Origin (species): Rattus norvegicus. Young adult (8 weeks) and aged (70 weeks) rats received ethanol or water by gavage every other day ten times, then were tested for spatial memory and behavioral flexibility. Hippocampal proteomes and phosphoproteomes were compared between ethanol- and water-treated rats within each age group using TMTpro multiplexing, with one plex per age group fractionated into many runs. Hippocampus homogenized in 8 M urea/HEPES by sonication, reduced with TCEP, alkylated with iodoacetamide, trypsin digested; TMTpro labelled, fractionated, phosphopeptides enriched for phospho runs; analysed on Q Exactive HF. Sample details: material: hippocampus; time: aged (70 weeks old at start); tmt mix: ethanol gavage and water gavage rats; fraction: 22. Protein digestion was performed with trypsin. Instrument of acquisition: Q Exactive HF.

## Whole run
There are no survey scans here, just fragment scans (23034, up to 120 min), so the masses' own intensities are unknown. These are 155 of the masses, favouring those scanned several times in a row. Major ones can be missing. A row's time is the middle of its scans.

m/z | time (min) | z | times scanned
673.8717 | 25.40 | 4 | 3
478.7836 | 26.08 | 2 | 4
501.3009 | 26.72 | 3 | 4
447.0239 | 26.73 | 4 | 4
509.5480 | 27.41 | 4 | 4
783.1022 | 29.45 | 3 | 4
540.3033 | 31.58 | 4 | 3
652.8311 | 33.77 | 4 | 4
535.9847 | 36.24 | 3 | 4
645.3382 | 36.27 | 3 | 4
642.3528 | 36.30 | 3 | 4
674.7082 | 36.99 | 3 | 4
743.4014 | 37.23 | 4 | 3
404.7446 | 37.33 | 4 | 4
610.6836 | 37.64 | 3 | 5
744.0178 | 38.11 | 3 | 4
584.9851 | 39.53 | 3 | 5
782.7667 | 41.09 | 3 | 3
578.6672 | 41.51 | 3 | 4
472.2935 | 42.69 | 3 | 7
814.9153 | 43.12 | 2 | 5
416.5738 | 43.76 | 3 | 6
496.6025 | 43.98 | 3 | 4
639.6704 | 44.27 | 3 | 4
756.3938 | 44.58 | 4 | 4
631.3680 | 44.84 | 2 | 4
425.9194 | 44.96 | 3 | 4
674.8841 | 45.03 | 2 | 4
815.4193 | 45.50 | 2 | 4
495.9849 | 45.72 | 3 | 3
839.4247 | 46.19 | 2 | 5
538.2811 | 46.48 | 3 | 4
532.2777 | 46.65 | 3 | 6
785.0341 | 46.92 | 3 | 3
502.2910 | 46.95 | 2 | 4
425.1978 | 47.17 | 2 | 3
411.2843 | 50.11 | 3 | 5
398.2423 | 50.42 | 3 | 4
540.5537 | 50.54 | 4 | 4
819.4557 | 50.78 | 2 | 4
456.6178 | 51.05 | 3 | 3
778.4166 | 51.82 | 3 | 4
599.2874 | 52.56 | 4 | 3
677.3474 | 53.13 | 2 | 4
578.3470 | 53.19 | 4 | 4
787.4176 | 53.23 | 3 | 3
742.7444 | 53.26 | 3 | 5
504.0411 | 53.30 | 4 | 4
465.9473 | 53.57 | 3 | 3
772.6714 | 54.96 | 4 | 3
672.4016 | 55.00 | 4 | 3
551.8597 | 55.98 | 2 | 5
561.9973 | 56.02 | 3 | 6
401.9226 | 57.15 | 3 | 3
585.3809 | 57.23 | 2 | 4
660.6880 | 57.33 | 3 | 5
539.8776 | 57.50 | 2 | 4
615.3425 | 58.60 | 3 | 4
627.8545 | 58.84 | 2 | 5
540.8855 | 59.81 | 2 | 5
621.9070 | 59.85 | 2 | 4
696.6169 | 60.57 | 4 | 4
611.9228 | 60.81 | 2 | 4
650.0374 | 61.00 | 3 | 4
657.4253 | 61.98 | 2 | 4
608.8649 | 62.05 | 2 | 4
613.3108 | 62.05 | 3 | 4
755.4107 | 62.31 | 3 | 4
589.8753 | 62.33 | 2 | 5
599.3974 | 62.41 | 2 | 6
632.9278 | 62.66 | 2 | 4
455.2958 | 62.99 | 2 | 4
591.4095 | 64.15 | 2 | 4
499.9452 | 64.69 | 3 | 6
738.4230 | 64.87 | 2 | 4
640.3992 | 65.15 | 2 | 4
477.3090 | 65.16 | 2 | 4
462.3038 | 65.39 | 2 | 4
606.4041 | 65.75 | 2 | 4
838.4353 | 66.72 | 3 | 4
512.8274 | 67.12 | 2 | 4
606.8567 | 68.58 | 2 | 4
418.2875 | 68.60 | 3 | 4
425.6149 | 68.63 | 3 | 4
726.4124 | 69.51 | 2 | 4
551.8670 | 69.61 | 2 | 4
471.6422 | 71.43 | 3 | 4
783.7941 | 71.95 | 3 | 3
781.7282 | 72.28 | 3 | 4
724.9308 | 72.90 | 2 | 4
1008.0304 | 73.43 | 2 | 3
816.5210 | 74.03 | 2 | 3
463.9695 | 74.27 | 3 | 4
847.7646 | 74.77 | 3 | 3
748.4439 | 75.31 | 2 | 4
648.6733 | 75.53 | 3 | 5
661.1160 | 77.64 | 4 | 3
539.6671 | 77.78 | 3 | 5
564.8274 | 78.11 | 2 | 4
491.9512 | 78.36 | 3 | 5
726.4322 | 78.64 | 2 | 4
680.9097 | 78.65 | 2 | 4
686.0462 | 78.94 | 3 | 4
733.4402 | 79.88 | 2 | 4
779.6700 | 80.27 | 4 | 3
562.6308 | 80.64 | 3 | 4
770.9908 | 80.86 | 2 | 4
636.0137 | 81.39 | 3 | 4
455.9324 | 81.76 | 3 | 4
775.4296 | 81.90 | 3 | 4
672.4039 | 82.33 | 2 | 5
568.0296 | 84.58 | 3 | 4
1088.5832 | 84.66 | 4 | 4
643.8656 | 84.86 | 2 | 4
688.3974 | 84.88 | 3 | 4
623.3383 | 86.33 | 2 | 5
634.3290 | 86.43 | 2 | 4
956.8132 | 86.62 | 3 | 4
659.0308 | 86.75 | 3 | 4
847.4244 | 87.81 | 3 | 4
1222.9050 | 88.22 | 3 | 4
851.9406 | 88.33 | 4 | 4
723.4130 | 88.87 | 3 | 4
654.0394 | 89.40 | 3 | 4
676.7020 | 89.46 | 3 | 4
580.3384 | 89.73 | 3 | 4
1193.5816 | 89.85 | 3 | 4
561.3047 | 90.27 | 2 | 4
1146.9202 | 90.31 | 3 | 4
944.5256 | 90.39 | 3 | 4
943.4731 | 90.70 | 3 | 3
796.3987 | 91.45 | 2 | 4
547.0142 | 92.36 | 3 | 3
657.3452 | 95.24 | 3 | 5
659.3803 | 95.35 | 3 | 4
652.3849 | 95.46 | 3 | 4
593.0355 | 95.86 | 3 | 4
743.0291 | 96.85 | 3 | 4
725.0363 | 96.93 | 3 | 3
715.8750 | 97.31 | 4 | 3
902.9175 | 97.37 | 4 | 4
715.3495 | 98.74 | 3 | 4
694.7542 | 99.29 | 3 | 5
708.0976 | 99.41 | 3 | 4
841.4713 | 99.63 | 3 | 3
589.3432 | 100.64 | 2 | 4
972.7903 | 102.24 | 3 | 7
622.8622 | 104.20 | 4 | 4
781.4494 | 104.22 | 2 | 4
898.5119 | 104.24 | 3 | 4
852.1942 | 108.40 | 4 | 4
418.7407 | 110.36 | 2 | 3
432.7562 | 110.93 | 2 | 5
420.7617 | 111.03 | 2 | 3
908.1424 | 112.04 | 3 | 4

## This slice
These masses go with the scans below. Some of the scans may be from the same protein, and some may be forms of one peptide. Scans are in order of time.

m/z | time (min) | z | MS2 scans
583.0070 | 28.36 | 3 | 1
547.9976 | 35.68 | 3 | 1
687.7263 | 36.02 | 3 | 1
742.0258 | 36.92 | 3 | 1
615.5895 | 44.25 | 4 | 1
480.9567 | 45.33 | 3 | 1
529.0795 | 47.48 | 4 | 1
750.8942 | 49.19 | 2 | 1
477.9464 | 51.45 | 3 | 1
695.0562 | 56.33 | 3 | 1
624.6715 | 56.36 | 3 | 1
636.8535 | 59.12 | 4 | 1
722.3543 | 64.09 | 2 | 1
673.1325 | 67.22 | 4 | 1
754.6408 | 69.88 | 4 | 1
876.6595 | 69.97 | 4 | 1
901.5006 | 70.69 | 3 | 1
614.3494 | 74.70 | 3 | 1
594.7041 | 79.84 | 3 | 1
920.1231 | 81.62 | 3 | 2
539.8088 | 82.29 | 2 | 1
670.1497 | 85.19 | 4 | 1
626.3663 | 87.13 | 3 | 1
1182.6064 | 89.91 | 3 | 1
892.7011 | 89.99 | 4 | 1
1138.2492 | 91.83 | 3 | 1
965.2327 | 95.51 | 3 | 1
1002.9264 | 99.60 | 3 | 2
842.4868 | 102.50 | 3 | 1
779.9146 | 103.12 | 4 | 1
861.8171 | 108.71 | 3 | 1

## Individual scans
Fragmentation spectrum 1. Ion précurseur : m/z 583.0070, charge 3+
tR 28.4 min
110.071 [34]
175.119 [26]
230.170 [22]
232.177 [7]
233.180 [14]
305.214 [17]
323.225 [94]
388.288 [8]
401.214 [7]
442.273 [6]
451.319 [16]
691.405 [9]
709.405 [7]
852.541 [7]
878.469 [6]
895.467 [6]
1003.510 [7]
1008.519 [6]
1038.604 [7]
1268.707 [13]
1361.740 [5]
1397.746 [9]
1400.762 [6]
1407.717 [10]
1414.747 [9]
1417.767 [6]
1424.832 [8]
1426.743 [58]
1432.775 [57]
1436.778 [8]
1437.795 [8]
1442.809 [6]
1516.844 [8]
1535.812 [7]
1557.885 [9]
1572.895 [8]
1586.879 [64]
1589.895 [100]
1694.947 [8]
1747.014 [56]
Best hit: (+304.21)-K(+304.21)DADEEK(+304.21)
Certainty: 90%
Other contenders: -
From: CAP-Gly domain-containing linker protein 1 (Clip1, Q9JK25)
Explained peaks: [(305.214, "cleaved tag"), (451.319, "y1+"), (852.541, "b2+"), (1038.604, "b4+"), (709.405, "y3+"), (895.467, "y5+")]

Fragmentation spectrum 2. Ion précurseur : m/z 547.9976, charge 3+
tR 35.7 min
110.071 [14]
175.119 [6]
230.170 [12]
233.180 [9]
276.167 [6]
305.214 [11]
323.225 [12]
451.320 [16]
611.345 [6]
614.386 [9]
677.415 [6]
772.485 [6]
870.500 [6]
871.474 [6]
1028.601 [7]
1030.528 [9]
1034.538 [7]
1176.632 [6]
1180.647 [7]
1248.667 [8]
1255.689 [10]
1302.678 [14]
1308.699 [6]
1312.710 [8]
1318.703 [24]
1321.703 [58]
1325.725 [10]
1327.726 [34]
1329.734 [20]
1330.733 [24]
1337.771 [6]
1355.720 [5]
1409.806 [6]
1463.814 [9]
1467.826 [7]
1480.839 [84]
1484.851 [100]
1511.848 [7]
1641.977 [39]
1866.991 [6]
Best hit: unknown

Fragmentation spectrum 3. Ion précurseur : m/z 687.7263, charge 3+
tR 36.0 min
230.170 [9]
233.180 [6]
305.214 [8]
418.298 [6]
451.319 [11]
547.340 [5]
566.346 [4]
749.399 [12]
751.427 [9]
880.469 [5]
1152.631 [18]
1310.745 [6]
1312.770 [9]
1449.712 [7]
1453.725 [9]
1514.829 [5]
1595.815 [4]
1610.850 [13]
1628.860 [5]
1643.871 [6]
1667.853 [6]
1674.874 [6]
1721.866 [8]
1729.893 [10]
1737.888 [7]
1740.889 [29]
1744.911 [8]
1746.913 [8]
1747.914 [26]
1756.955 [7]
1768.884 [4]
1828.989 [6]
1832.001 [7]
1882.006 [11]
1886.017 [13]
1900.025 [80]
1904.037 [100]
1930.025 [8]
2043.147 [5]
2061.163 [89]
Best hit: (+304.21)-LESDK(+304.21)EGQDK(+304.21)
Certainty: 99%
Other contenders: -
From: Trans-Golgi network integral membrane protein TGN38 (Ttgn1, P19814)
Explained peaks: [(2061.163, "precursor+"), (1610.850, "b9+"), (749.399, "b4+"), (451.319, "y1+"), (751.427, "y4+"), (1312.770, "y6+"), (305.214, "cleaved tag"), (418.298, "b1+"), (1310.745, "b6+"), (1643.871, "y9+"), (547.340, "b2+"), (1514.829, "y8+"), (880.469, "y5+"), (566.346, "y2+")]

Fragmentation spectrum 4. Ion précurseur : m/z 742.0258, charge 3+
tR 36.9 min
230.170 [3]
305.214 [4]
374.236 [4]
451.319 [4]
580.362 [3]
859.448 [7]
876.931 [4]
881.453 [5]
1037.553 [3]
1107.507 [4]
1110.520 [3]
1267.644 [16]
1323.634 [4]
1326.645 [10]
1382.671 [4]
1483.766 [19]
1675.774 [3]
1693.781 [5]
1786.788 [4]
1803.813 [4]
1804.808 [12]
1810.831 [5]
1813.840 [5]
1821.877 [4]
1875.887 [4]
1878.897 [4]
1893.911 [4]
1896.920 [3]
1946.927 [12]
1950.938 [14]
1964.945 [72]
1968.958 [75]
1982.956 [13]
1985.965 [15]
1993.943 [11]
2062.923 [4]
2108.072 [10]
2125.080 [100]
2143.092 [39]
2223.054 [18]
Best hit: (+304.21)-S(+79.97)IQEDTERGDEEK(+304.21)
Certainty: 90%
Other contenders: -
From: EH domain binding protein 1 (Ehbp1, F1LVX2)
Explained peaks: [(1267.644, "y8+"), (859.448, "b5-H3PO4+"), (881.453, "y5+"), (451.319, "y1+"), (1382.671, "y9+"), (305.214, "cleaved tag"), (876.931, "y12++"), (1675.774, "b12-H3PO4+"), (580.362, "y2+"), (1037.553, "y6+")]

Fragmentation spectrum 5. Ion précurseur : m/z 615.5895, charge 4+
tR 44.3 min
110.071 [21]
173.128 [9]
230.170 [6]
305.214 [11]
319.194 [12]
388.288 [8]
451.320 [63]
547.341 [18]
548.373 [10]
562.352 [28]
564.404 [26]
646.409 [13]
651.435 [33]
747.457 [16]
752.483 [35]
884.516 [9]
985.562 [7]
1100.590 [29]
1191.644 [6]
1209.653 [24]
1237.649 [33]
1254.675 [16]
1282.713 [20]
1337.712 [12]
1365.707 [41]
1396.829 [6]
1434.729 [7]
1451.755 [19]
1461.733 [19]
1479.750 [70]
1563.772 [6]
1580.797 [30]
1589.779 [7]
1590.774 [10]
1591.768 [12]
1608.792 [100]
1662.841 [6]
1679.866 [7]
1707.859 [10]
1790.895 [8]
Best hit: (+304.21)-LEVTHTDHQNEVTSLK(+304.21)
Certainty: 99%
Other contenders: -
From: CAP-Gly domain-containing linker protein 1 (Clip1, Q9JK25)
Explained peaks: [(1608.792, "b11+"), (1479.750, "b10+"), (451.320, "y1+"), (1365.707, "b9+"), (752.483, "y4+"), (1237.649, "b8+"), (651.435, "y3+"), (1580.797, "a11+"), (1100.590, "b7+"), (564.404, "y2+"), (1209.653, "a8+"), (110.071, "imm(H)"), (1451.755, "a10+"), (1461.733, "b10-H2O+"), (547.341, "b2+"), (747.457, "b4+"), (646.409, "b3+"), (1337.712, "a9+"), (1591.768, "b11-NH3+"), (305.214, "cleaved tag"), (1590.774, "b11-H2O+"), (1707.859, "b12+"), (884.516, "b5+"), (1790.895, "b13-H2O+"), (1679.866, "a12+"), (985.562, "b6+")]

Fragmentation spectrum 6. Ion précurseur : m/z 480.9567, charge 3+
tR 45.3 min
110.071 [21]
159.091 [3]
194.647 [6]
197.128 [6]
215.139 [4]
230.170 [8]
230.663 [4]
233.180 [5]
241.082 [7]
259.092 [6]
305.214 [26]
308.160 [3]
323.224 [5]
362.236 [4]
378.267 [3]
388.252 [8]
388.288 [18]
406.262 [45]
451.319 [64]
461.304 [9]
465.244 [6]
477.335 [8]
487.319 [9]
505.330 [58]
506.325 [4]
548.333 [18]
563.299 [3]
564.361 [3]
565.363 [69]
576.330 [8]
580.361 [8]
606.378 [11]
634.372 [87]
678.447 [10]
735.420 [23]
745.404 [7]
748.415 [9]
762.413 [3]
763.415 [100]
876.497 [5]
Best hit: (+304.21)-TVEELNK(+304.21)
Certainty: 98%
Other contenders: -
From: CAP-Gly domain-containing linker protein 1 (Clip1, Q9JK25)
Explained peaks: [(763.415, "b4+"), (634.372, "b3+"), (565.363, "y2+"), (451.319, "y1+"), (505.330, "b2+"), (406.262, "b1+"), (305.214, "cleaved tag"), (735.420, "a4+"), (548.333, "y2-NH3+"), (606.378, "a3+"), (678.447, "y3+"), (487.319, "b2-H2O+"), (477.335, "a2+"), (241.082, "internal EE-H2O"), (745.404, "b4-H2O+"), (259.092, "internal EE"), (876.497, "b5+"), (378.267, "a1+")]

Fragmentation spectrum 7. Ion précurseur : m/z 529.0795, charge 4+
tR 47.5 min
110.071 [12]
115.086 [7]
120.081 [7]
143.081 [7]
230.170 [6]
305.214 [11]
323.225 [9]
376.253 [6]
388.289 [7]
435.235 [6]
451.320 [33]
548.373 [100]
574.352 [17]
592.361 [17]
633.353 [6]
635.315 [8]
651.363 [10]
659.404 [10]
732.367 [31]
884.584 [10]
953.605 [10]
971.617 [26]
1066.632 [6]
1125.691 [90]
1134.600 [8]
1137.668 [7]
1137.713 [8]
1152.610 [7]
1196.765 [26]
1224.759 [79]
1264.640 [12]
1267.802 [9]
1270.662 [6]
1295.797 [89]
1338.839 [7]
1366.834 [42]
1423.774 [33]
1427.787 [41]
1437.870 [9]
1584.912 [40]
Best hit: (+304.21)-FK(+304.21)SPGVAAAQPK(+304.21)
Certainty: 99%
Other contenders: -
From: Electrogenic aspartate/glutamate antiporter SLC25A12, mitochondrial (Slc25a12, F1LX07)
Explained peaks: [(548.373, "y2+"), (1125.691, "b5+"), (1295.797, "b7+"), (1224.759, "b6+"), (1366.834, "b8+"), (451.320, "y1+"), (971.617, "b3+"), (1196.765, "a6+"), (305.214, "cleaved tag"), (659.404, "y3-NH3+"), (884.584, "b2+"), (953.605, "b3-H2O+"), (1437.870, "b9+"), (1267.802, "a7+"), (143.081, "internal AA"), (1338.839, "a8+"), (120.081, "imm(F)"), (115.086, "internal AA-CO")]

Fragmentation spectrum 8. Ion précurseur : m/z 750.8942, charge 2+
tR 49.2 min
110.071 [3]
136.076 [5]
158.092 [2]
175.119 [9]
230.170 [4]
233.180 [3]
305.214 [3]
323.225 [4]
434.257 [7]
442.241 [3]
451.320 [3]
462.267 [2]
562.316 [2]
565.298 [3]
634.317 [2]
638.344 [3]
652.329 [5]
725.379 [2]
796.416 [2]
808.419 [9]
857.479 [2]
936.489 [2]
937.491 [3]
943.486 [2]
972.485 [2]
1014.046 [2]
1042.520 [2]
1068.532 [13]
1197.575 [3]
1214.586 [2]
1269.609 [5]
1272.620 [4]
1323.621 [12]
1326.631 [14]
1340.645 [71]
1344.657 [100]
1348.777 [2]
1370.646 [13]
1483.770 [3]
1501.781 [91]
Best hit: (+304.21)-EMSVGYANGIR
Certainty: 90%
Other contenders: -
From: Pyruvate dehydrogenase phosphatase regulatory subunit, mitochondrial (Pdpr, D3ZXA6)
Explained peaks: [(808.419, "b5+"), (175.119, "y1+"), (434.257, "b1+"), (652.329, "b3+"), (136.076, "imm(Y)"), (305.214, "cleaved tag"), (442.241, "y4-NH3+"), (565.298, "b2+"), (1042.520, "b7+"), (158.092, "y1-NH3+"), (936.489, "y9+"), (634.317, "b3-H2O+")]

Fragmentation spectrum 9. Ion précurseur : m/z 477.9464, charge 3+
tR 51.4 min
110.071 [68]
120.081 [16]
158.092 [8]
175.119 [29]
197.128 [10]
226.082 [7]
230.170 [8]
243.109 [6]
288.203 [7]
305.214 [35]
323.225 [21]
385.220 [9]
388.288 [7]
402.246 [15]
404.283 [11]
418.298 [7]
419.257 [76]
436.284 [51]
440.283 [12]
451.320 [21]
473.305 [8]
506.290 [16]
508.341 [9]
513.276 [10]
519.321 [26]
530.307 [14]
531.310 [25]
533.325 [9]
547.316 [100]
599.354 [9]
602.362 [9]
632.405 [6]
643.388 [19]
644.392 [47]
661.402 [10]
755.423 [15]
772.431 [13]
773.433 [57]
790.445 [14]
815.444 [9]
Best hit: (+304.21)-NQLEIQNLR
Certainty: 99%
Other contenders: -
From: Pyruvate dehydrogenase phosphatase regulatory subunit, mitochondrial (Pdpr, D3ZXA6)
Explained peaks: [(547.316, "b2+"), (419.257, "b1+"), (305.214, "cleaved tag"), (175.119, "y1+"), (519.321, "a2+"), (643.388, "y5+"), (402.246, "y3+"), (530.307, "y4+"), (772.431, "y6+"), (513.276, "y4-NH3+"), (385.220, "y3-NH3+"), (158.092, "y1-NH3+"), (288.203, "y2+"), (632.405, "a3+")]

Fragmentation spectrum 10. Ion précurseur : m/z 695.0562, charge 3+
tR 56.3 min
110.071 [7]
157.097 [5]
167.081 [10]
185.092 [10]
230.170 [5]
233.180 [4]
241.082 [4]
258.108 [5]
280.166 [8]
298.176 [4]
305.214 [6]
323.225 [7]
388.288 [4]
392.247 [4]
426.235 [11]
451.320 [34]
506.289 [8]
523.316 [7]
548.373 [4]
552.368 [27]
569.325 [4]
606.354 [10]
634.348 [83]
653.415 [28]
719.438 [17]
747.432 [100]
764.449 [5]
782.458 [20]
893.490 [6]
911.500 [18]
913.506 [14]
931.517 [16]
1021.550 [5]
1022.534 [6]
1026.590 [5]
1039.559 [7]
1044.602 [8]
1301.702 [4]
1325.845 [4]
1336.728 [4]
Best hit: (+304.21)-SGGQLPSLQEETTK(+304.21)
Certainty: 99%
Other contenders: -
From: Family with sequence similarity 171, member A1 (Fam171a1, A0ABK0M7I5)
Explained peaks: [(747.432, "b5+"), (634.348, "b4+"), (451.320, "y1+"), (653.415, "y3+"), (552.368, "y2+"), (782.458, "y4+"), (911.500, "y5+"), (719.438, "a5+"), (931.517, "b7+"), (913.506, "b7-H2O+"), (426.235, "internal QLPS"), (606.354, "a4+"), (167.081, "internal PS-H2O"), (185.092, "internal PS"), (506.289, "b3+"), (280.166, "internal LPS-H2O"), (1044.602, "b8+"), (1039.559, "y6+"), (893.490, "y5-H2O+"), (1022.534, "y6-NH3+"), (305.214, "cleaved tag"), (764.449, "y4-H2O+"), (1021.550, "y6-H2O+"), (1026.590, "b8-H2O+"), (258.108, "internal QE"), (157.097, "internal PS-CO"), (1301.702, "b10+"), (1336.728, "y9+"), (392.247, "b1+"), (298.176, "internal LPS")]

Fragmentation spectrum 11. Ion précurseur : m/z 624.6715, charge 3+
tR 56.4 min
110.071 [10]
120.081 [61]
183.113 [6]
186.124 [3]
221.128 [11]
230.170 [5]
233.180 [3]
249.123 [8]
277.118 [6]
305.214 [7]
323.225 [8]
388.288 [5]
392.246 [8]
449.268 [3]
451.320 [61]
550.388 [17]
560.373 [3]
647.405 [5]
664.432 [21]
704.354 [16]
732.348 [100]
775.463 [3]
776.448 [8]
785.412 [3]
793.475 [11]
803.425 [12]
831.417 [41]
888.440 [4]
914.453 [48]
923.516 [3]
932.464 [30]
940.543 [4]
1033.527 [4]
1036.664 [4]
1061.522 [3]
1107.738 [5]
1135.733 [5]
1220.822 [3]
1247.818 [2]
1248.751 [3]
Best hit: (+304.21)-SGN(-17.03)GEVTFENVK(+304.21)
Certainty: 70%
Other contenders: -
From: Electrogenic aspartate/glutamate antiporter SLC25A12, mitochondrial (Slc25a12, F1LX07), if the peptide is right
Explained peaks: [(732.348, "b5+"), (120.081, "imm(F)"), (451.320, "y1+"), (914.453, "b7-H2O+"), (831.417, "b6+"), (932.464, "b7+"), (664.432, "y3+"), (550.388, "y2+"), (704.354, "a5+"), (803.425, "a6+"), (793.475, "y4+"), (221.128, "internal TF-CO"), (249.123, "internal TF"), (392.246, "b1+"), (776.448, "y4-NH3+"), (305.214, "cleaved tag"), (277.118, "internal FE"), (647.405, "y3-NH3+"), (940.543, "y5+"), (449.268, "b2+"), (1061.522, "b8-H2O+"), (775.463, "y4-H2O+"), (923.516, "y5-NH3+")]

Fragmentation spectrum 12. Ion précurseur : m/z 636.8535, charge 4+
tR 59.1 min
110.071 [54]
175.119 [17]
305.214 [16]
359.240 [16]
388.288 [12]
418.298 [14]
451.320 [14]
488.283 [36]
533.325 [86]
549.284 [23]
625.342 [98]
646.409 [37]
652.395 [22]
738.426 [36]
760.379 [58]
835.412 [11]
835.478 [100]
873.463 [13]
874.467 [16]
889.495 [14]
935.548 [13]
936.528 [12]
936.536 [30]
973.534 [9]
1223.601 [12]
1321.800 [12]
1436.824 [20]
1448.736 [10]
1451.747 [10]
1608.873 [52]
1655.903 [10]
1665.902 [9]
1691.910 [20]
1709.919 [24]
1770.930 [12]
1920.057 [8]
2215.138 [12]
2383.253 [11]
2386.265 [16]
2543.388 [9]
Best hit: (+304.21)-LDIQDK(+304.21)DGDTPLHEALR
Certainty: 99%
Other contenders: -
From: E3 ubiquitin-protein ligase MIB1 (Mib1, D3ZUV2)
Explained peaks: [(835.478, "y7+"), (625.342, "y5+"), (533.325, "b2+"), (110.071, "imm(H)"), (1608.873, "b9+"), (646.409, "b3+"), (488.283, "y4+"), (738.426, "y6+"), (1709.919, "b10+"), (652.395, "b6-H2O++"), (1691.910, "b10-H2O+"), (1436.824, "b7+"), (175.119, "y1+"), (359.240, "y3+"), (305.214, "cleaved tag"), (418.298, "b1+"), (889.495, "b5+"), (1223.601, "y11+"), (1770.930, "y13+"), (1321.800, "b6+"), (936.528, "y8+"), (1655.903, "y12+"), (1920.057, "b12+")]

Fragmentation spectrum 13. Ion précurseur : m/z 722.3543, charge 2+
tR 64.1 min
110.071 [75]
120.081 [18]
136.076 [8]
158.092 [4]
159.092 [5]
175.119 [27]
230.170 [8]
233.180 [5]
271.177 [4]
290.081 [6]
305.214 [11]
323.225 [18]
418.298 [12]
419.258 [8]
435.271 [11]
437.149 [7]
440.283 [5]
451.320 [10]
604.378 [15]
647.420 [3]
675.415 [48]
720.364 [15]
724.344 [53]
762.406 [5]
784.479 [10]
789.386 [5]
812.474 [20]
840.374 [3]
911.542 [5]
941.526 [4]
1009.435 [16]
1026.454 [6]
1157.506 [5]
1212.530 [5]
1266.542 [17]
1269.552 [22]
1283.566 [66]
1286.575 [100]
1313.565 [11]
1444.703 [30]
Best hit: (+304.21)-NWDC(+57.02)EFIR
Certainty: 95%
Other contenders: -
From: Electrogenic aspartate/glutamate antiporter SLC25A12, mitochondrial (Slc25a12, F1LX07)
Explained peaks: [(724.344, "y5+"), (175.119, "y1+"), (120.081, "imm(F)"), (1009.435, "b5+"), (720.364, "b3+"), (435.271, "y3+"), (305.214, "cleaved tag"), (419.258, "b1+"), (437.149, "internal C(+57.02)EF"), (159.092, "imm(W)"), (271.177, "y2-NH3+"), (158.092, "y1-NH3+")]

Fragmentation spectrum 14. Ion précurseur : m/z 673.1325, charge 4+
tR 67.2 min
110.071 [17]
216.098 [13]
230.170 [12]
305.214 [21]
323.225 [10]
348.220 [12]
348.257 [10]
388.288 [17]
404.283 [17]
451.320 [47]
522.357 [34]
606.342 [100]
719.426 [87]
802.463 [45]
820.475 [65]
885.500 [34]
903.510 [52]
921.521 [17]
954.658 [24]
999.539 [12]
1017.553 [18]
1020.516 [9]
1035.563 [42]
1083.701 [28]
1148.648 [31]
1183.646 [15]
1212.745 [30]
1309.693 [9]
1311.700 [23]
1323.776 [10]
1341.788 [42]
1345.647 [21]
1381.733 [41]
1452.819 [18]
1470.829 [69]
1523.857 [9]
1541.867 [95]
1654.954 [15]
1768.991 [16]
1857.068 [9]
Best hit: (+304.21)-VSDLTTNLAEEEEK(+304.21)AK(+304.21)
Certainty: 99%
Other contenders: -
From: Myosin heavy chain 11 (Myh11, A0A8I5ZNN9)
Explained peaks: [(606.342, "b3+"), (1541.867, "y8+"), (719.426, "b4+"), (1470.829, "y7+"), (820.475, "b5+"), (903.510, "b6-H2O+"), (451.320, "y1+"), (802.463, "b5-H2O+"), (1035.563, "b7+"), (1341.788, "y6+"), (522.357, "y2+"), (1148.648, "b8+"), (1212.745, "y5+"), (1083.701, "y4+"), (954.658, "y3+"), (305.214, "cleaved tag"), (1452.819, "y7-H2O+"), (1017.553, "b7-H2O+"), (404.283, "b1+"), (921.521, "b6+"), (1768.991, "y10+"), (1654.954, "y9+"), (216.098, "internal TN"), (1323.776, "y6-H2O+"), (1523.857, "y8-H2O+")]

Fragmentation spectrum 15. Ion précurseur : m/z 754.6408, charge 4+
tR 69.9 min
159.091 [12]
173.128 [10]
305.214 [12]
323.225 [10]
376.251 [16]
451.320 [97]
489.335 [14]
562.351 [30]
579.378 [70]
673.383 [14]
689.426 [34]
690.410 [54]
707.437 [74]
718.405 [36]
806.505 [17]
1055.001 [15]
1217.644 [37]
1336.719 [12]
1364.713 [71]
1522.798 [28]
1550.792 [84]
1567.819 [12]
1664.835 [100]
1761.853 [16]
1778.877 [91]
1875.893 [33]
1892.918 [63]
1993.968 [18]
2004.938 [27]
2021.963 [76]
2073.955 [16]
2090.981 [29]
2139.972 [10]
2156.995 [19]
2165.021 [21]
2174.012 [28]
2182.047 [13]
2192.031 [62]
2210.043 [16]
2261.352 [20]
Best hit: (+304.21)-AINDLDRDFWNNNESTVQQK(+304.21)
Certainty: 99%
Other contenders: -
From: Isoform 2 of Synaptotagmin-7 (Syt7, Q62747-2) (or a close relative)
Explained peaks: [(1664.835, "b11+"), (451.320, "y1+"), (1778.877, "b12+"), (1550.792, "b10+"), (2021.963, "b14+"), (707.437, "y3+"), (1364.713, "b9+"), (579.378, "y2+"), (1892.918, "b13+"), (2192.031, "b16-H2O+"), (690.410, "y3-NH3+"), (1217.644, "b8+"), (718.405, "b4+"), (689.426, "y3-H2O+"), (1875.893, "b13-NH3+"), (562.351, "y2-NH3+"), (2090.981, "b15-H2O+"), (1522.798, "a10+"), (2004.938, "b14-NH3+"), (1993.968, "a14+"), (806.505, "y4+"), (2210.043, "b16+"), (376.251, "b1+"), (1761.853, "b12-NH3+"), (1055.001, "b15++"), (489.335, "b2+"), (2182.047, "a16+"), (1336.719, "a9+"), (305.214, "cleaved tag"), (159.091, "imm(W)")]

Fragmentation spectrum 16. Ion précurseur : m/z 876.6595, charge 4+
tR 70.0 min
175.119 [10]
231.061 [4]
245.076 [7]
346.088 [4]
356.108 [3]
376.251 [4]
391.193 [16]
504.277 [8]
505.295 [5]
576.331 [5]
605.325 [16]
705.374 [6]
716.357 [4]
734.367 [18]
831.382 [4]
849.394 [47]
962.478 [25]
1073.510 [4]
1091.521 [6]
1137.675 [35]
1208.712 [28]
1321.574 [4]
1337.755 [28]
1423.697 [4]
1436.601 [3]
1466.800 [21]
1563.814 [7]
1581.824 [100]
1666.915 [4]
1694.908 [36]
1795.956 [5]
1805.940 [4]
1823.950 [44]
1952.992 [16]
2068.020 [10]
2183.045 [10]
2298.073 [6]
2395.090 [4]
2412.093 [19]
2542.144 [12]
Best hit: (+304.21)-AEAEK(+304.21)AEEDLEEDDDDELDETLSER
Certainty: 99%
Other contenders: -
From: Mitochondrial import receptor subunit TOM22 homolog (Tomm22, Q75Q41)
Explained peaks: [(1581.824, "b9+"), (849.394, "y7+"), (1823.950, "b11+"), (1694.908, "b10+"), (1137.675, "b5+"), (1208.712, "b6+"), (1337.755, "b7+"), (962.478, "y8+"), (1466.800, "b8+"), (734.367, "y6+"), (391.193, "y3+"), (605.325, "y5+"), (1952.992, "b12+"), (2542.144, "b17+"), (2183.045, "b14+"), (175.119, "y1+"), (2068.020, "b13+"), (504.277, "y4+"), (245.076, "internal ED"), (1563.814, "b9-H2O+"), (2298.073, "b15+"), (1091.521, "y9+"), (705.374, "b4+"), (576.331, "b3+"), (505.295, "b2+"), (1795.956, "a11+"), (831.382, "y7-H2O+"), (1321.574, "y11+"), (716.357, "y6-H2O+"), (1666.915, "a10+"), (231.061, "internal DD"), (1805.940, "b11-H2O+"), (2395.090, "b16-H2O+"), (376.251, "b1+"), (1073.510, "y9-H2O+"), (346.088, "internal DDD"), (1436.601, "y12+")]

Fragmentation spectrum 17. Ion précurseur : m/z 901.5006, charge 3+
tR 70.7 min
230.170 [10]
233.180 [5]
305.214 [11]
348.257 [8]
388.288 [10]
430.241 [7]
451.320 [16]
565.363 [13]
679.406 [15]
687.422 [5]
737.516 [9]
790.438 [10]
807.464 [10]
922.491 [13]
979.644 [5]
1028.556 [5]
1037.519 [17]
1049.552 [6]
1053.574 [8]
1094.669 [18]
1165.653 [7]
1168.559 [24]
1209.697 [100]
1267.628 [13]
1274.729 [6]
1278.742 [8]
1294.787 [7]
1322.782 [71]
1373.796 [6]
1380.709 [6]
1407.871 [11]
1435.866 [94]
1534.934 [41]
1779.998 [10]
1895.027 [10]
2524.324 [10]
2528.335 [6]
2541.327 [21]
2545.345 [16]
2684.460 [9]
Best hit: (+304.21)-K(+304.21)LEDDILVMDDQNNK(+304.21)
Certainty: 99%
Other contenders: -
From: Myosin heavy chain 11 (Myh11, A0A8I5ZNN9)
Explained peaks: [(1209.697, "b5+"), (1435.866, "b7+"), (1322.782, "b6+"), (1534.934, "b8+"), (1168.559, "y7+"), (1094.669, "b4+"), (1037.519, "y6+"), (451.320, "y1+"), (679.406, "y3+"), (1267.628, "y8+"), (565.363, "y2+"), (922.491, "y5+"), (1407.871, "a7+"), (305.214, "cleaved tag"), (807.464, "y4+"), (790.438, "y4-NH3+"), (737.516, "b1+"), (1294.787, "a6+"), (1380.709, "y9+"), (979.644, "b3+")]

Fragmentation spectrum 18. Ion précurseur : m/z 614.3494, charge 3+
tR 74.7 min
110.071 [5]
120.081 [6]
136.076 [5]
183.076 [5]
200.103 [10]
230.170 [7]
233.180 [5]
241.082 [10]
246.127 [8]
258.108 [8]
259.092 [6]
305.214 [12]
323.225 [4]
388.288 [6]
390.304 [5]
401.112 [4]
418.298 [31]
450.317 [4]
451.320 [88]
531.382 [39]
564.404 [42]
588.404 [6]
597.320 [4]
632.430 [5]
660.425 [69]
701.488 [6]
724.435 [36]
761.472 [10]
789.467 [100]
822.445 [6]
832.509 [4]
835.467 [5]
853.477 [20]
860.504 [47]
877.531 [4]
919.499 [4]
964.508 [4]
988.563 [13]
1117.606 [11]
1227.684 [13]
Best hit: (+304.21)-LLEEAQEC(+57.02)LK(+304.21)
Certainty: 99%
Other contenders: -
From: Centromere/kinetochore protein zw10 homolog (Zw10, Q4V8C2)
Explained peaks: [(789.467, "b4+"), (451.320, "y1+"), (660.425, "b3+"), (860.504, "b5+"), (564.404, "y2+"), (531.382, "b2+"), (724.435, "y3+"), (418.298, "b1+"), (853.477, "y4+"), (988.563, "b6+"), (305.214, "cleaved tag"), (1117.606, "b7+"), (241.082, "internal EE-H2O"), (200.103, "internal AQ"), (761.472, "a4+"), (258.108, "internal QE"), (259.092, "internal EE"), (835.467, "y4-H2O+"), (390.304, "a1+"), (632.430, "a3+"), (832.509, "a5+"), (964.508, "y5-NH3+")]

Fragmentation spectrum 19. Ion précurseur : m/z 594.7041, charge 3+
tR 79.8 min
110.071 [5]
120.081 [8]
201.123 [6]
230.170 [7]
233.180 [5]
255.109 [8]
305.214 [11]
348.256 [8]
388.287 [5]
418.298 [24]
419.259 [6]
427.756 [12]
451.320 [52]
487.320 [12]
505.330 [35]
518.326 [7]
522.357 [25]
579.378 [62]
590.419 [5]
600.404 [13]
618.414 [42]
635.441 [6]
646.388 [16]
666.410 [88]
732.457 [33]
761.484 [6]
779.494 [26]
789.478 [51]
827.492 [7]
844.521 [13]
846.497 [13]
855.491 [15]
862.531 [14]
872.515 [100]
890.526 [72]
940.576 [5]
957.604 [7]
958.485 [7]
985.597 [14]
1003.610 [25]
Best hit: (+304.21)-LSLNGTLLSGAK(+304.21)
Certainty: 99%
Other contenders: -
From: Isoform 2 of Synaptotagmin-7 (Syt7, Q62747-2)
Explained peaks: [(872.515, "b6-H2O+"), (666.410, "y4+"), (890.526, "b6+"), (579.378, "y3+"), (451.320, "y1+"), (789.478, "b5+"), (618.414, "b3+"), (505.330, "b2+"), (732.457, "b4+"), (779.494, "y5+"), (1003.610, "b7+"), (522.357, "y2+"), (418.298, "b1+"), (985.597, "b7-H2O+"), (862.531, "a6+"), (600.404, "b3-H2O+"), (487.320, "b2-H2O+"), (305.214, "cleaved tag"), (761.484, "y5-H2O+"), (201.123, "internal SL"), (590.419, "a3+")]

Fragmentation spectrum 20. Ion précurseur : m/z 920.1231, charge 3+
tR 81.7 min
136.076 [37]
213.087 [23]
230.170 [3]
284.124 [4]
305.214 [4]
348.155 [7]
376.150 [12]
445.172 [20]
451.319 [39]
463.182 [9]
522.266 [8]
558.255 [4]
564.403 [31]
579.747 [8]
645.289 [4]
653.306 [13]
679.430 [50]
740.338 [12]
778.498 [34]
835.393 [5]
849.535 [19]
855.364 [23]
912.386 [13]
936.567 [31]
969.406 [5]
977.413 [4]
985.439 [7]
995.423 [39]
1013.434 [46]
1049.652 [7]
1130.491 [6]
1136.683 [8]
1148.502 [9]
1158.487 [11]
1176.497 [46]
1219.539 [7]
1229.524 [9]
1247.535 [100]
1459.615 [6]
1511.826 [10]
Best hit: (+304.21)-GC(+57.02)MSDGTYAPDYSLSAVDLK(+304.21)
Certainty: 99%
Other contenders: -
From: Phosphodiesterase (Pde1a, A0A8I5Y792)
Explained peaks: [(1247.535, "b9+"), (679.430, "y3+"), (1176.497, "b8+"), (1013.434, "b7+"), (995.423, "b7-H2O+"), (451.319, "y1+"), (136.076, "imm(Y)"), (778.498, "y4+"), (564.403, "y2+"), (936.567, "y6+"), (213.087, "internal PD"), (855.364, "b5+"), (849.535, "y5+"), (653.306, "b3+"), (912.386, "b6+"), (740.338, "b4+"), (376.150, "internal PDY"), (1158.487, "b8-H2O+"), (1511.826, "y11+"), (463.182, "internal PDYS"), (1148.502, "a8+"), (1229.524, "b9-H2O+"), (522.266, "b2+"), (1136.683, "y8+"), (1219.539, "a9+"), (985.439, "a7+"), (1049.652, "y7+"), (1459.615, "b11+"), (305.214, "cleaved tag"), (284.124, "internal APD")]

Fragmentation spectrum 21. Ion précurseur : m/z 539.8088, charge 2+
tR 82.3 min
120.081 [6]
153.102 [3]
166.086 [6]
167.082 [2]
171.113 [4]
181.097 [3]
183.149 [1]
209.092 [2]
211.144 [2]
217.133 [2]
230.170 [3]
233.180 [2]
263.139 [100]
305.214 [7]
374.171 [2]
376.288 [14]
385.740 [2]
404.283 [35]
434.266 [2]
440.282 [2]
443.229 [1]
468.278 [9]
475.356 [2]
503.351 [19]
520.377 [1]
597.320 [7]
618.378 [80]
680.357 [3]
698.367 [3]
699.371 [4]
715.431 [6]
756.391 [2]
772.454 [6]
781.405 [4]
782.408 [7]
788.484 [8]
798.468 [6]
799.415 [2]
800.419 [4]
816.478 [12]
Best hit: unidentified

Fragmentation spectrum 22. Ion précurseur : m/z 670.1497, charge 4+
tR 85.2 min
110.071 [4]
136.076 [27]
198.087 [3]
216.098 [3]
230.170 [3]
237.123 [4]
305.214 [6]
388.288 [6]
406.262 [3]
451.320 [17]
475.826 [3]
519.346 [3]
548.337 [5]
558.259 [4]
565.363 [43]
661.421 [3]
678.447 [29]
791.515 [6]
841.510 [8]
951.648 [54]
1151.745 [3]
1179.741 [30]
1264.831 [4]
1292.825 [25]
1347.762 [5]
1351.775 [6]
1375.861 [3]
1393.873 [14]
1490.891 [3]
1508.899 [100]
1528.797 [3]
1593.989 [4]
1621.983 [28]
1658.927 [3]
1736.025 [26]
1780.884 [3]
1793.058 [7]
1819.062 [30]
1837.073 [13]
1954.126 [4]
Best hit: (+304.21)-TIK(+304.21)PMLTDLNTYLNK(+304.21)
Certainty: 99%
Other contenders: -
From: PRKCA-binding protein (Pick1, Q9EP80)
Explained peaks: [(1508.899, "b8+"), (951.648, "b3+"), (565.363, "y2+"), (1819.062, "b11-H2O+"), (1179.741, "b5+"), (678.447, "y3+"), (1621.983, "b9+"), (136.076, "imm(Y)"), (1736.025, "b10+"), (1292.825, "b6+"), (451.320, "y1+"), (1393.873, "b7+"), (1837.073, "b11+"), (841.510, "y4+"), (305.214, "cleaved tag"), (548.337, "y2-NH3+"), (1593.989, "a9+"), (1264.831, "a6+"), (558.259, "internal PMLTD"), (198.087, "internal NT-H2O"), (661.421, "y3-NH3+"), (216.098, "internal NT"), (519.346, "b2+"), (1490.891, "b8-H2O+"), (406.262, "b1+"), (1151.745, "a5+"), (1375.861, "b7-H2O+")]

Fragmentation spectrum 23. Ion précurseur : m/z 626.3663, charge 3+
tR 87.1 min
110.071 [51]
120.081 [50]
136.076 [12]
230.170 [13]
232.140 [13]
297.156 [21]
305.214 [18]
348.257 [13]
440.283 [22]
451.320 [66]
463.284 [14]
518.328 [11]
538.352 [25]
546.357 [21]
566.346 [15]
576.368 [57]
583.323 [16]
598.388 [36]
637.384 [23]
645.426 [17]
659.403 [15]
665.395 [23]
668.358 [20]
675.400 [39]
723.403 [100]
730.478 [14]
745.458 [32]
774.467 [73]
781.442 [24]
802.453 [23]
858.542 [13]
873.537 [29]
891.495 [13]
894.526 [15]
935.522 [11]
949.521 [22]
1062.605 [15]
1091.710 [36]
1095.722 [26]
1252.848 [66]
Best hit: (+304.21)-SALM(+15.99)PAQLFFK(+304.21)
Certainty: 99%
Other contenders: -
From: Phosphatidylinositol 3-kinase catalytic subunit type 3 (Pik3c3, O88763)
Explained peaks: [(723.403, "b4+"), (451.320, "y1+"), (576.368, "b3+"), (120.081, "imm(F)"), (598.388, "y2+"), (745.458, "y3+"), (802.453, "b5-H2O+"), (297.156, "internal PAQ"), (305.214, "cleaved tag"), (659.403, "b4-CH4SO+"), (463.284, "b2+"), (858.542, "y4+"), (891.495, "b6+")]

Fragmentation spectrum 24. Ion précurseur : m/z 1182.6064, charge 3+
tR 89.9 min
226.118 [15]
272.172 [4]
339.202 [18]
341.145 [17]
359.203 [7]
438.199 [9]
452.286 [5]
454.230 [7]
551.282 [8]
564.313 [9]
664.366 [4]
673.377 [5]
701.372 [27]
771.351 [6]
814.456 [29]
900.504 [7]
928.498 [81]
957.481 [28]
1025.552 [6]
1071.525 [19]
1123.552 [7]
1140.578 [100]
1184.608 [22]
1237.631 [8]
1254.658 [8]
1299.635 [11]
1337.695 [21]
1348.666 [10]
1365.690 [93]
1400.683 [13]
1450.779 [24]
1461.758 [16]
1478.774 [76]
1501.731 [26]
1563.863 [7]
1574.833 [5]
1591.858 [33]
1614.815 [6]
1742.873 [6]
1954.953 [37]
Best hit: (+304.21)-MQHLNPDPQLIPDQITTDINPEC(+57.02)LVSPR
Certainty: 99%
Other contenders: -
From: FERM domain containing kindlin 2 (Fermt2, A0A8I6G699)
Explained peaks: [(1140.578, "b7+"), (1365.690, "b9+"), (928.498, "b5+"), (1478.774, "b10+"), (1954.953, "y17+"), (1591.858, "b11+"), (814.456, "b4+"), (957.481, "y8+"), (701.372, "b3+"), (1501.731, "y13+"), (1450.779, "a10+"), (1184.608, "y10+"), (1337.695, "a9+"), (1071.525, "y9+"), (339.202, "internal PQL"), (341.145, "internal DPQ"), (1461.758, "b10-NH3+"), (226.118, "internal PQ"), (1400.683, "y12+"), (1299.635, "y11+"), (1348.666, "b9-NH3+"), (564.313, "b2+"), (438.199, "internal PDPQ"), (1237.631, "b8+"), (551.282, "internal PDPQL"), (359.203, "y3+"), (1563.863, "a11+"), (454.230, "internal DPQL"), (900.504, "a5+"), (1123.552, "b7-NH3+"), (1614.815, "y14+"), (1025.552, "b6+"), (1742.873, "y15+"), (452.286, "internal PQLI"), (673.377, "a3+"), (1574.833, "b11-NH3+"), (272.172, "y2+"), (664.366, "internal PDPQLI")]

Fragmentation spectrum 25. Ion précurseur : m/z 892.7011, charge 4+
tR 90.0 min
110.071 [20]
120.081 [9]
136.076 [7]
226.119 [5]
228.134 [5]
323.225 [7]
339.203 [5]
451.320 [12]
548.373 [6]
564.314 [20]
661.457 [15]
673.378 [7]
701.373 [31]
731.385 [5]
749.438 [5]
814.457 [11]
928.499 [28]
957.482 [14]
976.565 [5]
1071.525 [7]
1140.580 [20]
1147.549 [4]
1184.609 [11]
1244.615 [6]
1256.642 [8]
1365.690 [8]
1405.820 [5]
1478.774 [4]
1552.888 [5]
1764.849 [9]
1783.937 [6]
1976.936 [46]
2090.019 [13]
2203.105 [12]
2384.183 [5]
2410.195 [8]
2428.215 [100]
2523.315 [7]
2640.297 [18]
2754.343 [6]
Best hit: (+304.21)-MQHLNPDPQLIPDQITTDINPEC(+57.02)LVSPR with a sodium ion in place of a proton (+21.982 Da) (unlocalised)
Certainty: 40%
Other contenders: -
From: FERM domain containing kindlin 2 (Fermt2, A0A8I6G699), if the peptide is right
Explained peaks: [(2428.215, "y21+"), (1976.936, "y17+"), (701.373, "b3+"), (928.499, "b5+"), (110.071, "imm(H)"), (564.314, "b2+"), (1140.580, "b7+"), (2640.297, "y23+"), (957.482, "y8+"), (2090.019, "y18+"), (2203.105, "y19+"), (814.457, "b4+"), (1184.609, "y10+"), (2410.195, "y21-H2O+"), (1365.690, "b9+"), (673.378, "a3+"), (1071.525, "y9+"), (2754.343, "y24+"), (339.203, "internal PQL"), (731.385, "y6+"), (228.134, "internal LN"), (2384.183, "b18+"), (226.119, "internal PQ"), (1478.774, "b10+")]

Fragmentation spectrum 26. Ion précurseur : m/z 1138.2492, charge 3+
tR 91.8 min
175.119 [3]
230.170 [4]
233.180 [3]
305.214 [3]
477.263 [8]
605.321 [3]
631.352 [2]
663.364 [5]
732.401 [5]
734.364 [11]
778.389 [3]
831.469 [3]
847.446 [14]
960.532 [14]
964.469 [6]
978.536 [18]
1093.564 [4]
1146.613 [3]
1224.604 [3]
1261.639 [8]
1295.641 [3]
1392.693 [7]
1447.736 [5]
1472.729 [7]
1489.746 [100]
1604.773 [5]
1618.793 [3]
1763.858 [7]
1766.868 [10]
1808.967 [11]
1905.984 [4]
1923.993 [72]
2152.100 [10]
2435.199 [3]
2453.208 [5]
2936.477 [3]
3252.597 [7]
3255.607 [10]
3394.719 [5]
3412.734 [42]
Best hit: (+304.21)-GDGAELIWDK(+304.21)DDPPAMDFVTSAANLR
Certainty: 99%
Other contenders: -
From: SUMO-activating enzyme subunit 2 (Uba2, B1WC32)
Explained peaks: [(1489.746, "y14+"), (1923.993, "b12+"), (3412.734, "precursor+"), (978.536, "y9+"), (847.446, "b6+"), (960.532, "b7+"), (1808.967, "b11+"), (734.364, "b5+"), (2152.100, "y17+"), (1261.639, "b9+"), (477.263, "b2+"), (1392.693, "y13+"), (1472.729, "y14-NH3+"), (663.364, "internal DK(+304.21)D"), (1604.773, "y15+"), (732.401, "y7+"), (2453.208, "y19+"), (1905.984, "b12-H2O+"), (1093.564, "y10+"), (2435.199, "b17+"), (175.119, "y1+"), (831.469, "y8+"), (605.321, "b4+"), (1295.641, "y12+"), (1224.604, "y11+"), (305.214, "cleaved tag"), (1146.613, "b8+"), (778.389, "internal DK(+304.21)DD"), (2936.477, "y24+"), (631.352, "y6+")]

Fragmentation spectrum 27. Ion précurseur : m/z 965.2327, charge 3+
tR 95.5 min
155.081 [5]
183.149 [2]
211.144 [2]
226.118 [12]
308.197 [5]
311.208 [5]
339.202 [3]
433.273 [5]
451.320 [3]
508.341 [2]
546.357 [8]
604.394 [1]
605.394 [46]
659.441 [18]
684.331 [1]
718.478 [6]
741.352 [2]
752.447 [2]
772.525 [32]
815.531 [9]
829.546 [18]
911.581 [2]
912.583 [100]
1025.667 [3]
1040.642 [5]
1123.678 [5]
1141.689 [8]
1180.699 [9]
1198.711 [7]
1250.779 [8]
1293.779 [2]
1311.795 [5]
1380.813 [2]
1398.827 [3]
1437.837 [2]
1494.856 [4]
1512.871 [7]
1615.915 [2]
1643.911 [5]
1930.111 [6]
Best hit: (+304.21)-QILLGPNTGLSGGMPGALPPLPGK(+304.21)
Certainty: 99%
Other contenders: -
From: Mitochondrial import receptor subunit TOM22 homolog (Tomm22, Q75Q41)
Explained peaks: [(912.583, "y6+"), (605.394, "y3+"), (772.525, "b4+"), (659.441, "b3+"), (829.546, "b5+"), (226.118, "internal PGA"), (815.531, "y5+"), (1180.699, "b9-H2O+"), (1141.689, "b8+"), (546.357, "b2+"), (1250.779, "y10+"), (1198.711, "b9+"), (1512.871, "b13+"), (718.478, "y4+"), (1311.795, "b10+"), (1040.642, "b7+"), (308.197, "internal LPP"), (1643.911, "b14+"), (1123.678, "b8-H2O+"), (155.081, "internal GP"), (433.273, "b1+"), (1494.856, "b13-H2O+"), (339.202, "internal PGAL"), (451.320, "y1+"), (1025.667, "y7+"), (1398.827, "b11+"), (183.149, "internal LP-CO"), (508.341, "y2+"), (1293.779, "b10-H2O+"), (1380.813, "b11-H2O+"), (211.144, "internal LP"), (1615.915, "a14+"), (1437.837, "b12-H2O+")]

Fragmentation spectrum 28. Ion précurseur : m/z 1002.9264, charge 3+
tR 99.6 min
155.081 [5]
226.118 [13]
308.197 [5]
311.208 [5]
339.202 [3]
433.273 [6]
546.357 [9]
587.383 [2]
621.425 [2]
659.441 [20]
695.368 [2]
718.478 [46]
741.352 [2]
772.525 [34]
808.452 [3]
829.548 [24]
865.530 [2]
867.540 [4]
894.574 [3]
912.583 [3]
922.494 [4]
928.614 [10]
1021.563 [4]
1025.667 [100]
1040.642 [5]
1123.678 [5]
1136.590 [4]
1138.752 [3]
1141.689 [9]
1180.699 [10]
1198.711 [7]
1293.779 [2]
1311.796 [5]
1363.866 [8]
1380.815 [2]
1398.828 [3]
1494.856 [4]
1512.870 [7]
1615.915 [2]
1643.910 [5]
Compared with scan 27, this peptide measures about 113.08 Da heavier. Recurring here: that scan's b5+, b7+, b8+, b9+, b10+, b11+, b13+ and b14+. Shifted by that mass: that scan's y2+ to 621.425 (y3+ here), y3+ to 718.478 (y4+ here), y5+ to 928.614 (y6+ here), y6+ to 1025.667 (y7+ here), y7+ to 1138.752 (y8+ here).
Best hit: (+304.21)-QILLGPNTGLSGGMPGALPPLPGK(+304.21)I
Certainty: 99%
Other contenders: -
From: Mitochondrial import receptor subunit TOM22 homolog (Tomm22, Q75Q41)
Explained peaks: [(1025.667, "y7+"), (718.478, "y4+"), (772.525, "b4+"), (829.548, "b5+"), (659.441, "b3+"), (226.118, "internal PGA"), (1180.699, "b9-H2O+"), (928.614, "y6+"), (1141.689, "b8+"), (546.357, "b2+"), (1363.866, "y11+"), (1198.711, "b9+"), (1512.870, "b13+"), (433.273, "b1+"), (1311.796, "b10+"), (1123.678, "b8-H2O+"), (1040.642, "b7+"), (155.081, "internal GP"), (1643.910, "b14+"), (308.197, "internal LPP"), (1494.856, "b13-H2O+"), (339.202, "internal PGAL"), (894.574, "internal PPLPGK(+304.21)"), (1138.752, "y8+"), (1398.828, "b11+"), (1293.779, "b10-H2O+"), (621.425, "y3+"), (587.383, "internal PGK(+304.21)"), (1615.915, "a14+"), (1380.815, "b11-H2O+")]

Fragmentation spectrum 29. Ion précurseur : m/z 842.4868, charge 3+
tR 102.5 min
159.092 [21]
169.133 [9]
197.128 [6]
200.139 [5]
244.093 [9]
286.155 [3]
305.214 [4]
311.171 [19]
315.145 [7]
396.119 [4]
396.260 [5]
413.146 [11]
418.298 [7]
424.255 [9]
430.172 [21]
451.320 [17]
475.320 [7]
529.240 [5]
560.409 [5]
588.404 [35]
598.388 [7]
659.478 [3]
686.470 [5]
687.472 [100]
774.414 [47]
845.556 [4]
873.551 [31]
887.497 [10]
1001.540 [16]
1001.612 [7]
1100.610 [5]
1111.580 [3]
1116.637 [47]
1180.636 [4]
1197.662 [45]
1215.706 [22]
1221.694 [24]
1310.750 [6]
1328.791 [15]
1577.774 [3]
Best hit: (+304.21)-LGIVWQDVLPVNIYC(+57.02)K(+304.21)
Certainty: 99%
Other contenders: -
From: Centromere/kinetochore protein zw10 homolog (Zw10, Q4V8C2)
Explained peaks: [(687.472, "b4+"), (774.414, "y3+"), (1116.637, "b7+"), (1197.662, "y7+"), (588.404, "b3+"), (873.551, "b5+"), (1215.706, "b8+"), (159.092, "imm(W)"), (430.172, "internal WQD"), (311.171, "internal PVN"), (451.320, "y1+"), (1001.540, "y5+"), (1328.791, "b9+"), (887.497, "y4+"), (424.255, "internal LPVN"), (244.093, "internal QD"), (169.133, "internal PV-CO"), (1001.612, "b6+"), (418.298, "b1+"), (315.145, "internal WQ"), (475.320, "b2+"), (197.128, "internal PV"), (1310.750, "y8+"), (529.240, "internal VWQD"), (1100.610, "y6+"), (560.409, "a3+"), (1180.636, "y7-NH3+"), (305.214, "cleaved tag"), (845.556, "a5+"), (659.478, "a4+"), (286.155, "internal VW")]

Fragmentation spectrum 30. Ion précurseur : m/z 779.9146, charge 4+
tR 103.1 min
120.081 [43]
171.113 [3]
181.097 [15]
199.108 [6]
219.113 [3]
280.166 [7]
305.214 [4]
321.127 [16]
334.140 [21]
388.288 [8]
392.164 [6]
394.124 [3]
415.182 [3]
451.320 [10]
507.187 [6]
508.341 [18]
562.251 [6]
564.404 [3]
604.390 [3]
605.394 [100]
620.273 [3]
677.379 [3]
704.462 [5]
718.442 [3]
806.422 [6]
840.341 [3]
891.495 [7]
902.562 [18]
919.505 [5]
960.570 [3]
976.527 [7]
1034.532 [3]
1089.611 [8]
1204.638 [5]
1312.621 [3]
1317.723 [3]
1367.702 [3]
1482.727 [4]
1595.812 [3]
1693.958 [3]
Best hit: (+42.01)-MFADLDYDIEEDK(+304.21)LGIPTVPGK(+304.21)
Certainty: 90%
Other contenders: -
From: PRKCA-binding protein (Pick1, Q9EP80)
Explained peaks: [(605.394, "y3+"), (120.081, "imm(F)"), (334.140, "internal FAD"), (508.341, "y2+"), (902.562, "y6+"), (321.127, "b2+"), (181.097, "internal PT-H2O"), (451.320, "y1+"), (507.187, "b4+"), (392.164, "b3+"), (806.422, "internal EEDK(+304.21)"), (199.108, "internal PT"), (704.462, "y4+"), (305.214, "cleaved tag"), (677.379, "internal EDK(+304.21)"), (219.113, "internal FA"), (394.124, "internal DYD"), (620.273, "b5+"), (171.113, "internal LG"), (415.182, "internal ADLD"), (718.442, "internal DK(+304.21)LG")]

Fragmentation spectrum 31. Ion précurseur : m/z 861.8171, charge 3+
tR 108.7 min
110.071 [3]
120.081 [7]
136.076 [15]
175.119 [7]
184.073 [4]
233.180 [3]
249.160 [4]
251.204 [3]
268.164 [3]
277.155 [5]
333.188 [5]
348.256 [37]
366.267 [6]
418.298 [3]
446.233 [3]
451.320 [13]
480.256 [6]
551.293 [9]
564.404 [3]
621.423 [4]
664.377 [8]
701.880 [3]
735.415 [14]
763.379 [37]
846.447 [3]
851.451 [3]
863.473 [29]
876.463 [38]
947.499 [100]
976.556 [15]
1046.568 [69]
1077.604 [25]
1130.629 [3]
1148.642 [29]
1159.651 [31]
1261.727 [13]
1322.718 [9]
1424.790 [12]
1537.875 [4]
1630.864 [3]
Best hit: (+304.21)-DLDDLAVLYLATIQAIAFGTR
Certainty: 98%
Other contenders: -
From: FGGY carbohydrate kinase domain-containing protein (Fggy, F1LSP9)
Explained peaks: [(947.499, "b6+"), (1046.568, "b7+"), (876.463, "b5+"), (763.379, "b4+"), (1159.651, "b8+"), (863.473, "y8+"), (1148.642, "y11+"), (1077.604, "y10+"), (976.556, "y9+"), (136.076, "imm(Y)"), (735.415, "y7+"), (1261.727, "y12+"), (1424.790, "y13+"), (1322.718, "b9+"), (551.293, "y5+"), (664.377, "y6+"), (120.081, "imm(F)"), (175.119, "y1+"), (480.256, "y4+"), (333.188, "y3+"), (277.155, "internal LY"), (249.160, "internal LY-CO"), (1537.875, "y14+"), (846.447, "y8-NH3+"), (1130.629, "y11-H2O+")]

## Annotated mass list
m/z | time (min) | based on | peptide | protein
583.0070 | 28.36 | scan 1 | (+304.21)-K(+304.21)DADEEK(+304.21) | Clip1
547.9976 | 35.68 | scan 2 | not assigned | -
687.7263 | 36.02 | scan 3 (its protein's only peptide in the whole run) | (+304.21)-LESDK(+304.21)EGQDK(+304.21) | Ttgn1 (rests on one peptide)
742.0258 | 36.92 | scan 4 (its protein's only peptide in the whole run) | (+304.21)-S(+79.97)IQEDTERGDEEK(+304.21) | Ehbp1 (rests on one peptide)
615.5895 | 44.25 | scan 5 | (+304.21)-LEVTHTDHQNEVTSLK(+304.21) | Clip1
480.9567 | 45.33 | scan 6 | (+304.21)-TVEELNK(+304.21) | Clip1
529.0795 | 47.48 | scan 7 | (+304.21)-FK(+304.21)SPGVAAAQPK(+304.21) | Slc25a12
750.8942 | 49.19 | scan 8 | (+304.21)-EMSVGYANGIR | Pdpr
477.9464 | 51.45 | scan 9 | (+304.21)-NQLEIQNLR | Pdpr
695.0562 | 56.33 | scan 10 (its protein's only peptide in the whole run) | (+304.21)-SGGQLPSLQEETTK(+304.21) | Fam171a1 (rests on one peptide)
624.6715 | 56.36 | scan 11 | (+304.21)-SGN(-17.03)GEVTFENVK(+304.21) (uncertain) | Slc25a12, if the peptide is right
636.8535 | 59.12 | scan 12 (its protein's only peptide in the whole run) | (+304.21)-LDIQDK(+304.21)DGDTPLHEALR | Mib1 (rests on one peptide)
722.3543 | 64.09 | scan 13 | (+304.21)-NWDC(+57.02)EFIR | Slc25a12
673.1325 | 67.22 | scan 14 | (+304.21)-VSDLTTNLAEEEEK(+304.21)AK(+304.21) | Myh11
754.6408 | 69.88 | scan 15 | (+304.21)-AINDLDRDFWNNNESTVQQK(+304.21) | Syt7 (or a close relative)
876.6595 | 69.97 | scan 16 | (+304.21)-AEAEK(+304.21)AEEDLEEDDDDELDETLSER | Tomm22
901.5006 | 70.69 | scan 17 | (+304.21)-K(+304.21)LEDDILVMDDQNNK(+304.21) | Myh11
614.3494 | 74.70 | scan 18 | (+304.21)-LLEEAQEC(+57.02)LK(+304.21) | Zw10
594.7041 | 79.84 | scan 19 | (+304.21)-LSLNGTLLSGAK(+304.21) | Syt7
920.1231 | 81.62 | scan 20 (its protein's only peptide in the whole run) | (+304.21)-GC(+57.02)MSDGTYAPDYSLSAVDLK(+304.21) | Pde1a (rests on one peptide)
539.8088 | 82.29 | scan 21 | not assigned | -
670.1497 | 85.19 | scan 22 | (+304.21)-TIK(+304.21)PMLTDLNTYLNK(+304.21) | Pick1
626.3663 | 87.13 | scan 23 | (+304.21)-SALM(+15.99)PAQLFFK(+304.21) | Pik3c3
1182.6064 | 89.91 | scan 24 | (+304.21)-MQHLNPDPQLIPDQITTDINPEC(+57.02)LVSPR | Fermt2
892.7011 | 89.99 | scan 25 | (+304.21)-MQHLNPDPQLIPDQITTDINPEC(+57.02)LVSPR plus a sodium ion in place of a proton (+21.982 Da), site not determined (only a guess) | Fermt2, if the peptide is right
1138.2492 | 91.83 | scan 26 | (+304.21)-GDGAELIWDK(+304.21)DDPPAMDFVTSAANLR | Uba2
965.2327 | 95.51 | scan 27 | (+304.21)-QILLGPNTGLSGGMPGALPPLPGK(+304.21) | Tomm22
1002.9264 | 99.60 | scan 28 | (+304.21)-QILLGPNTGLSGGMPGALPPLPGK(+304.21)I | Tomm22
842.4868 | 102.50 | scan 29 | (+304.21)-LGIVWQDVLPVNIYC(+57.02)K(+304.21) | Zw10
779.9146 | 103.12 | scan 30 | (+42.01)-MFADLDYDIEEDK(+304.21)LGIPTVPGK(+304.21) | Pick1
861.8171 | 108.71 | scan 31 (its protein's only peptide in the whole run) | (+304.21)-DLDDLAVLYLATIQAIAFGTR | Fggy (rests on one peptide)

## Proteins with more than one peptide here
- Scans 1, 5 and 6: 3 peptides of CAP-Gly domain-containing linker protein 1 (Clip1, Q9JK25). These scans cover residues 547-562, 1006-1012 and 1102-1108 of its 1320 residues.
- Scans 7 and 13: 2 peptides of Electrogenic aspartate/glutamate antiporter SLC25A12, mitochondrial (Slc25a12, F1LX07). These scans cover residues 127-134 and 659-670 of its 676 residues. Scan 11 may belong here too.
- Scans 8 and 9: 2 peptides of Pyruvate dehydrogenase phosphatase regulatory subunit, mitochondrial (Pdpr, D3ZXA6). These scans cover residues 359-367 and 696-706 of its 920 residues.
- Scans 14 and 17: 2 peptides of Myosin heavy chain 11 (Myh11, A0A8I5ZNN9). These scans cover residues 989-1003 and 1015-1030 of its 1980 residues.
- Scans 15 and 19: 2 peptides of Isoform 2 of Synaptotagmin-7 (Syt7, Q62747-2). These scans cover residues 70-89 and 113-124 of its 687 residues. 1 of the peptides could also come from a close relative.
- Scans 16, 27 and 28: 3 peptides of Mitochondrial import receptor subunit TOM22 homolog (Tomm22, Q75Q41). These scans cover residues 23-47 and 118-142 of its 142 residues.
- Scans 18 and 29: 2 peptides of Centromere/kinetochore protein zw10 homolog (Zw10, Q4V8C2). These scans cover residues 137-146 and 634-649 of its 777 residues.
- Scans 22 and 30: 2 peptides of PRKCA-binding protein (Pick1, Q9EP80). These scans cover residues 1-22 and 227-241 of its 416 residues.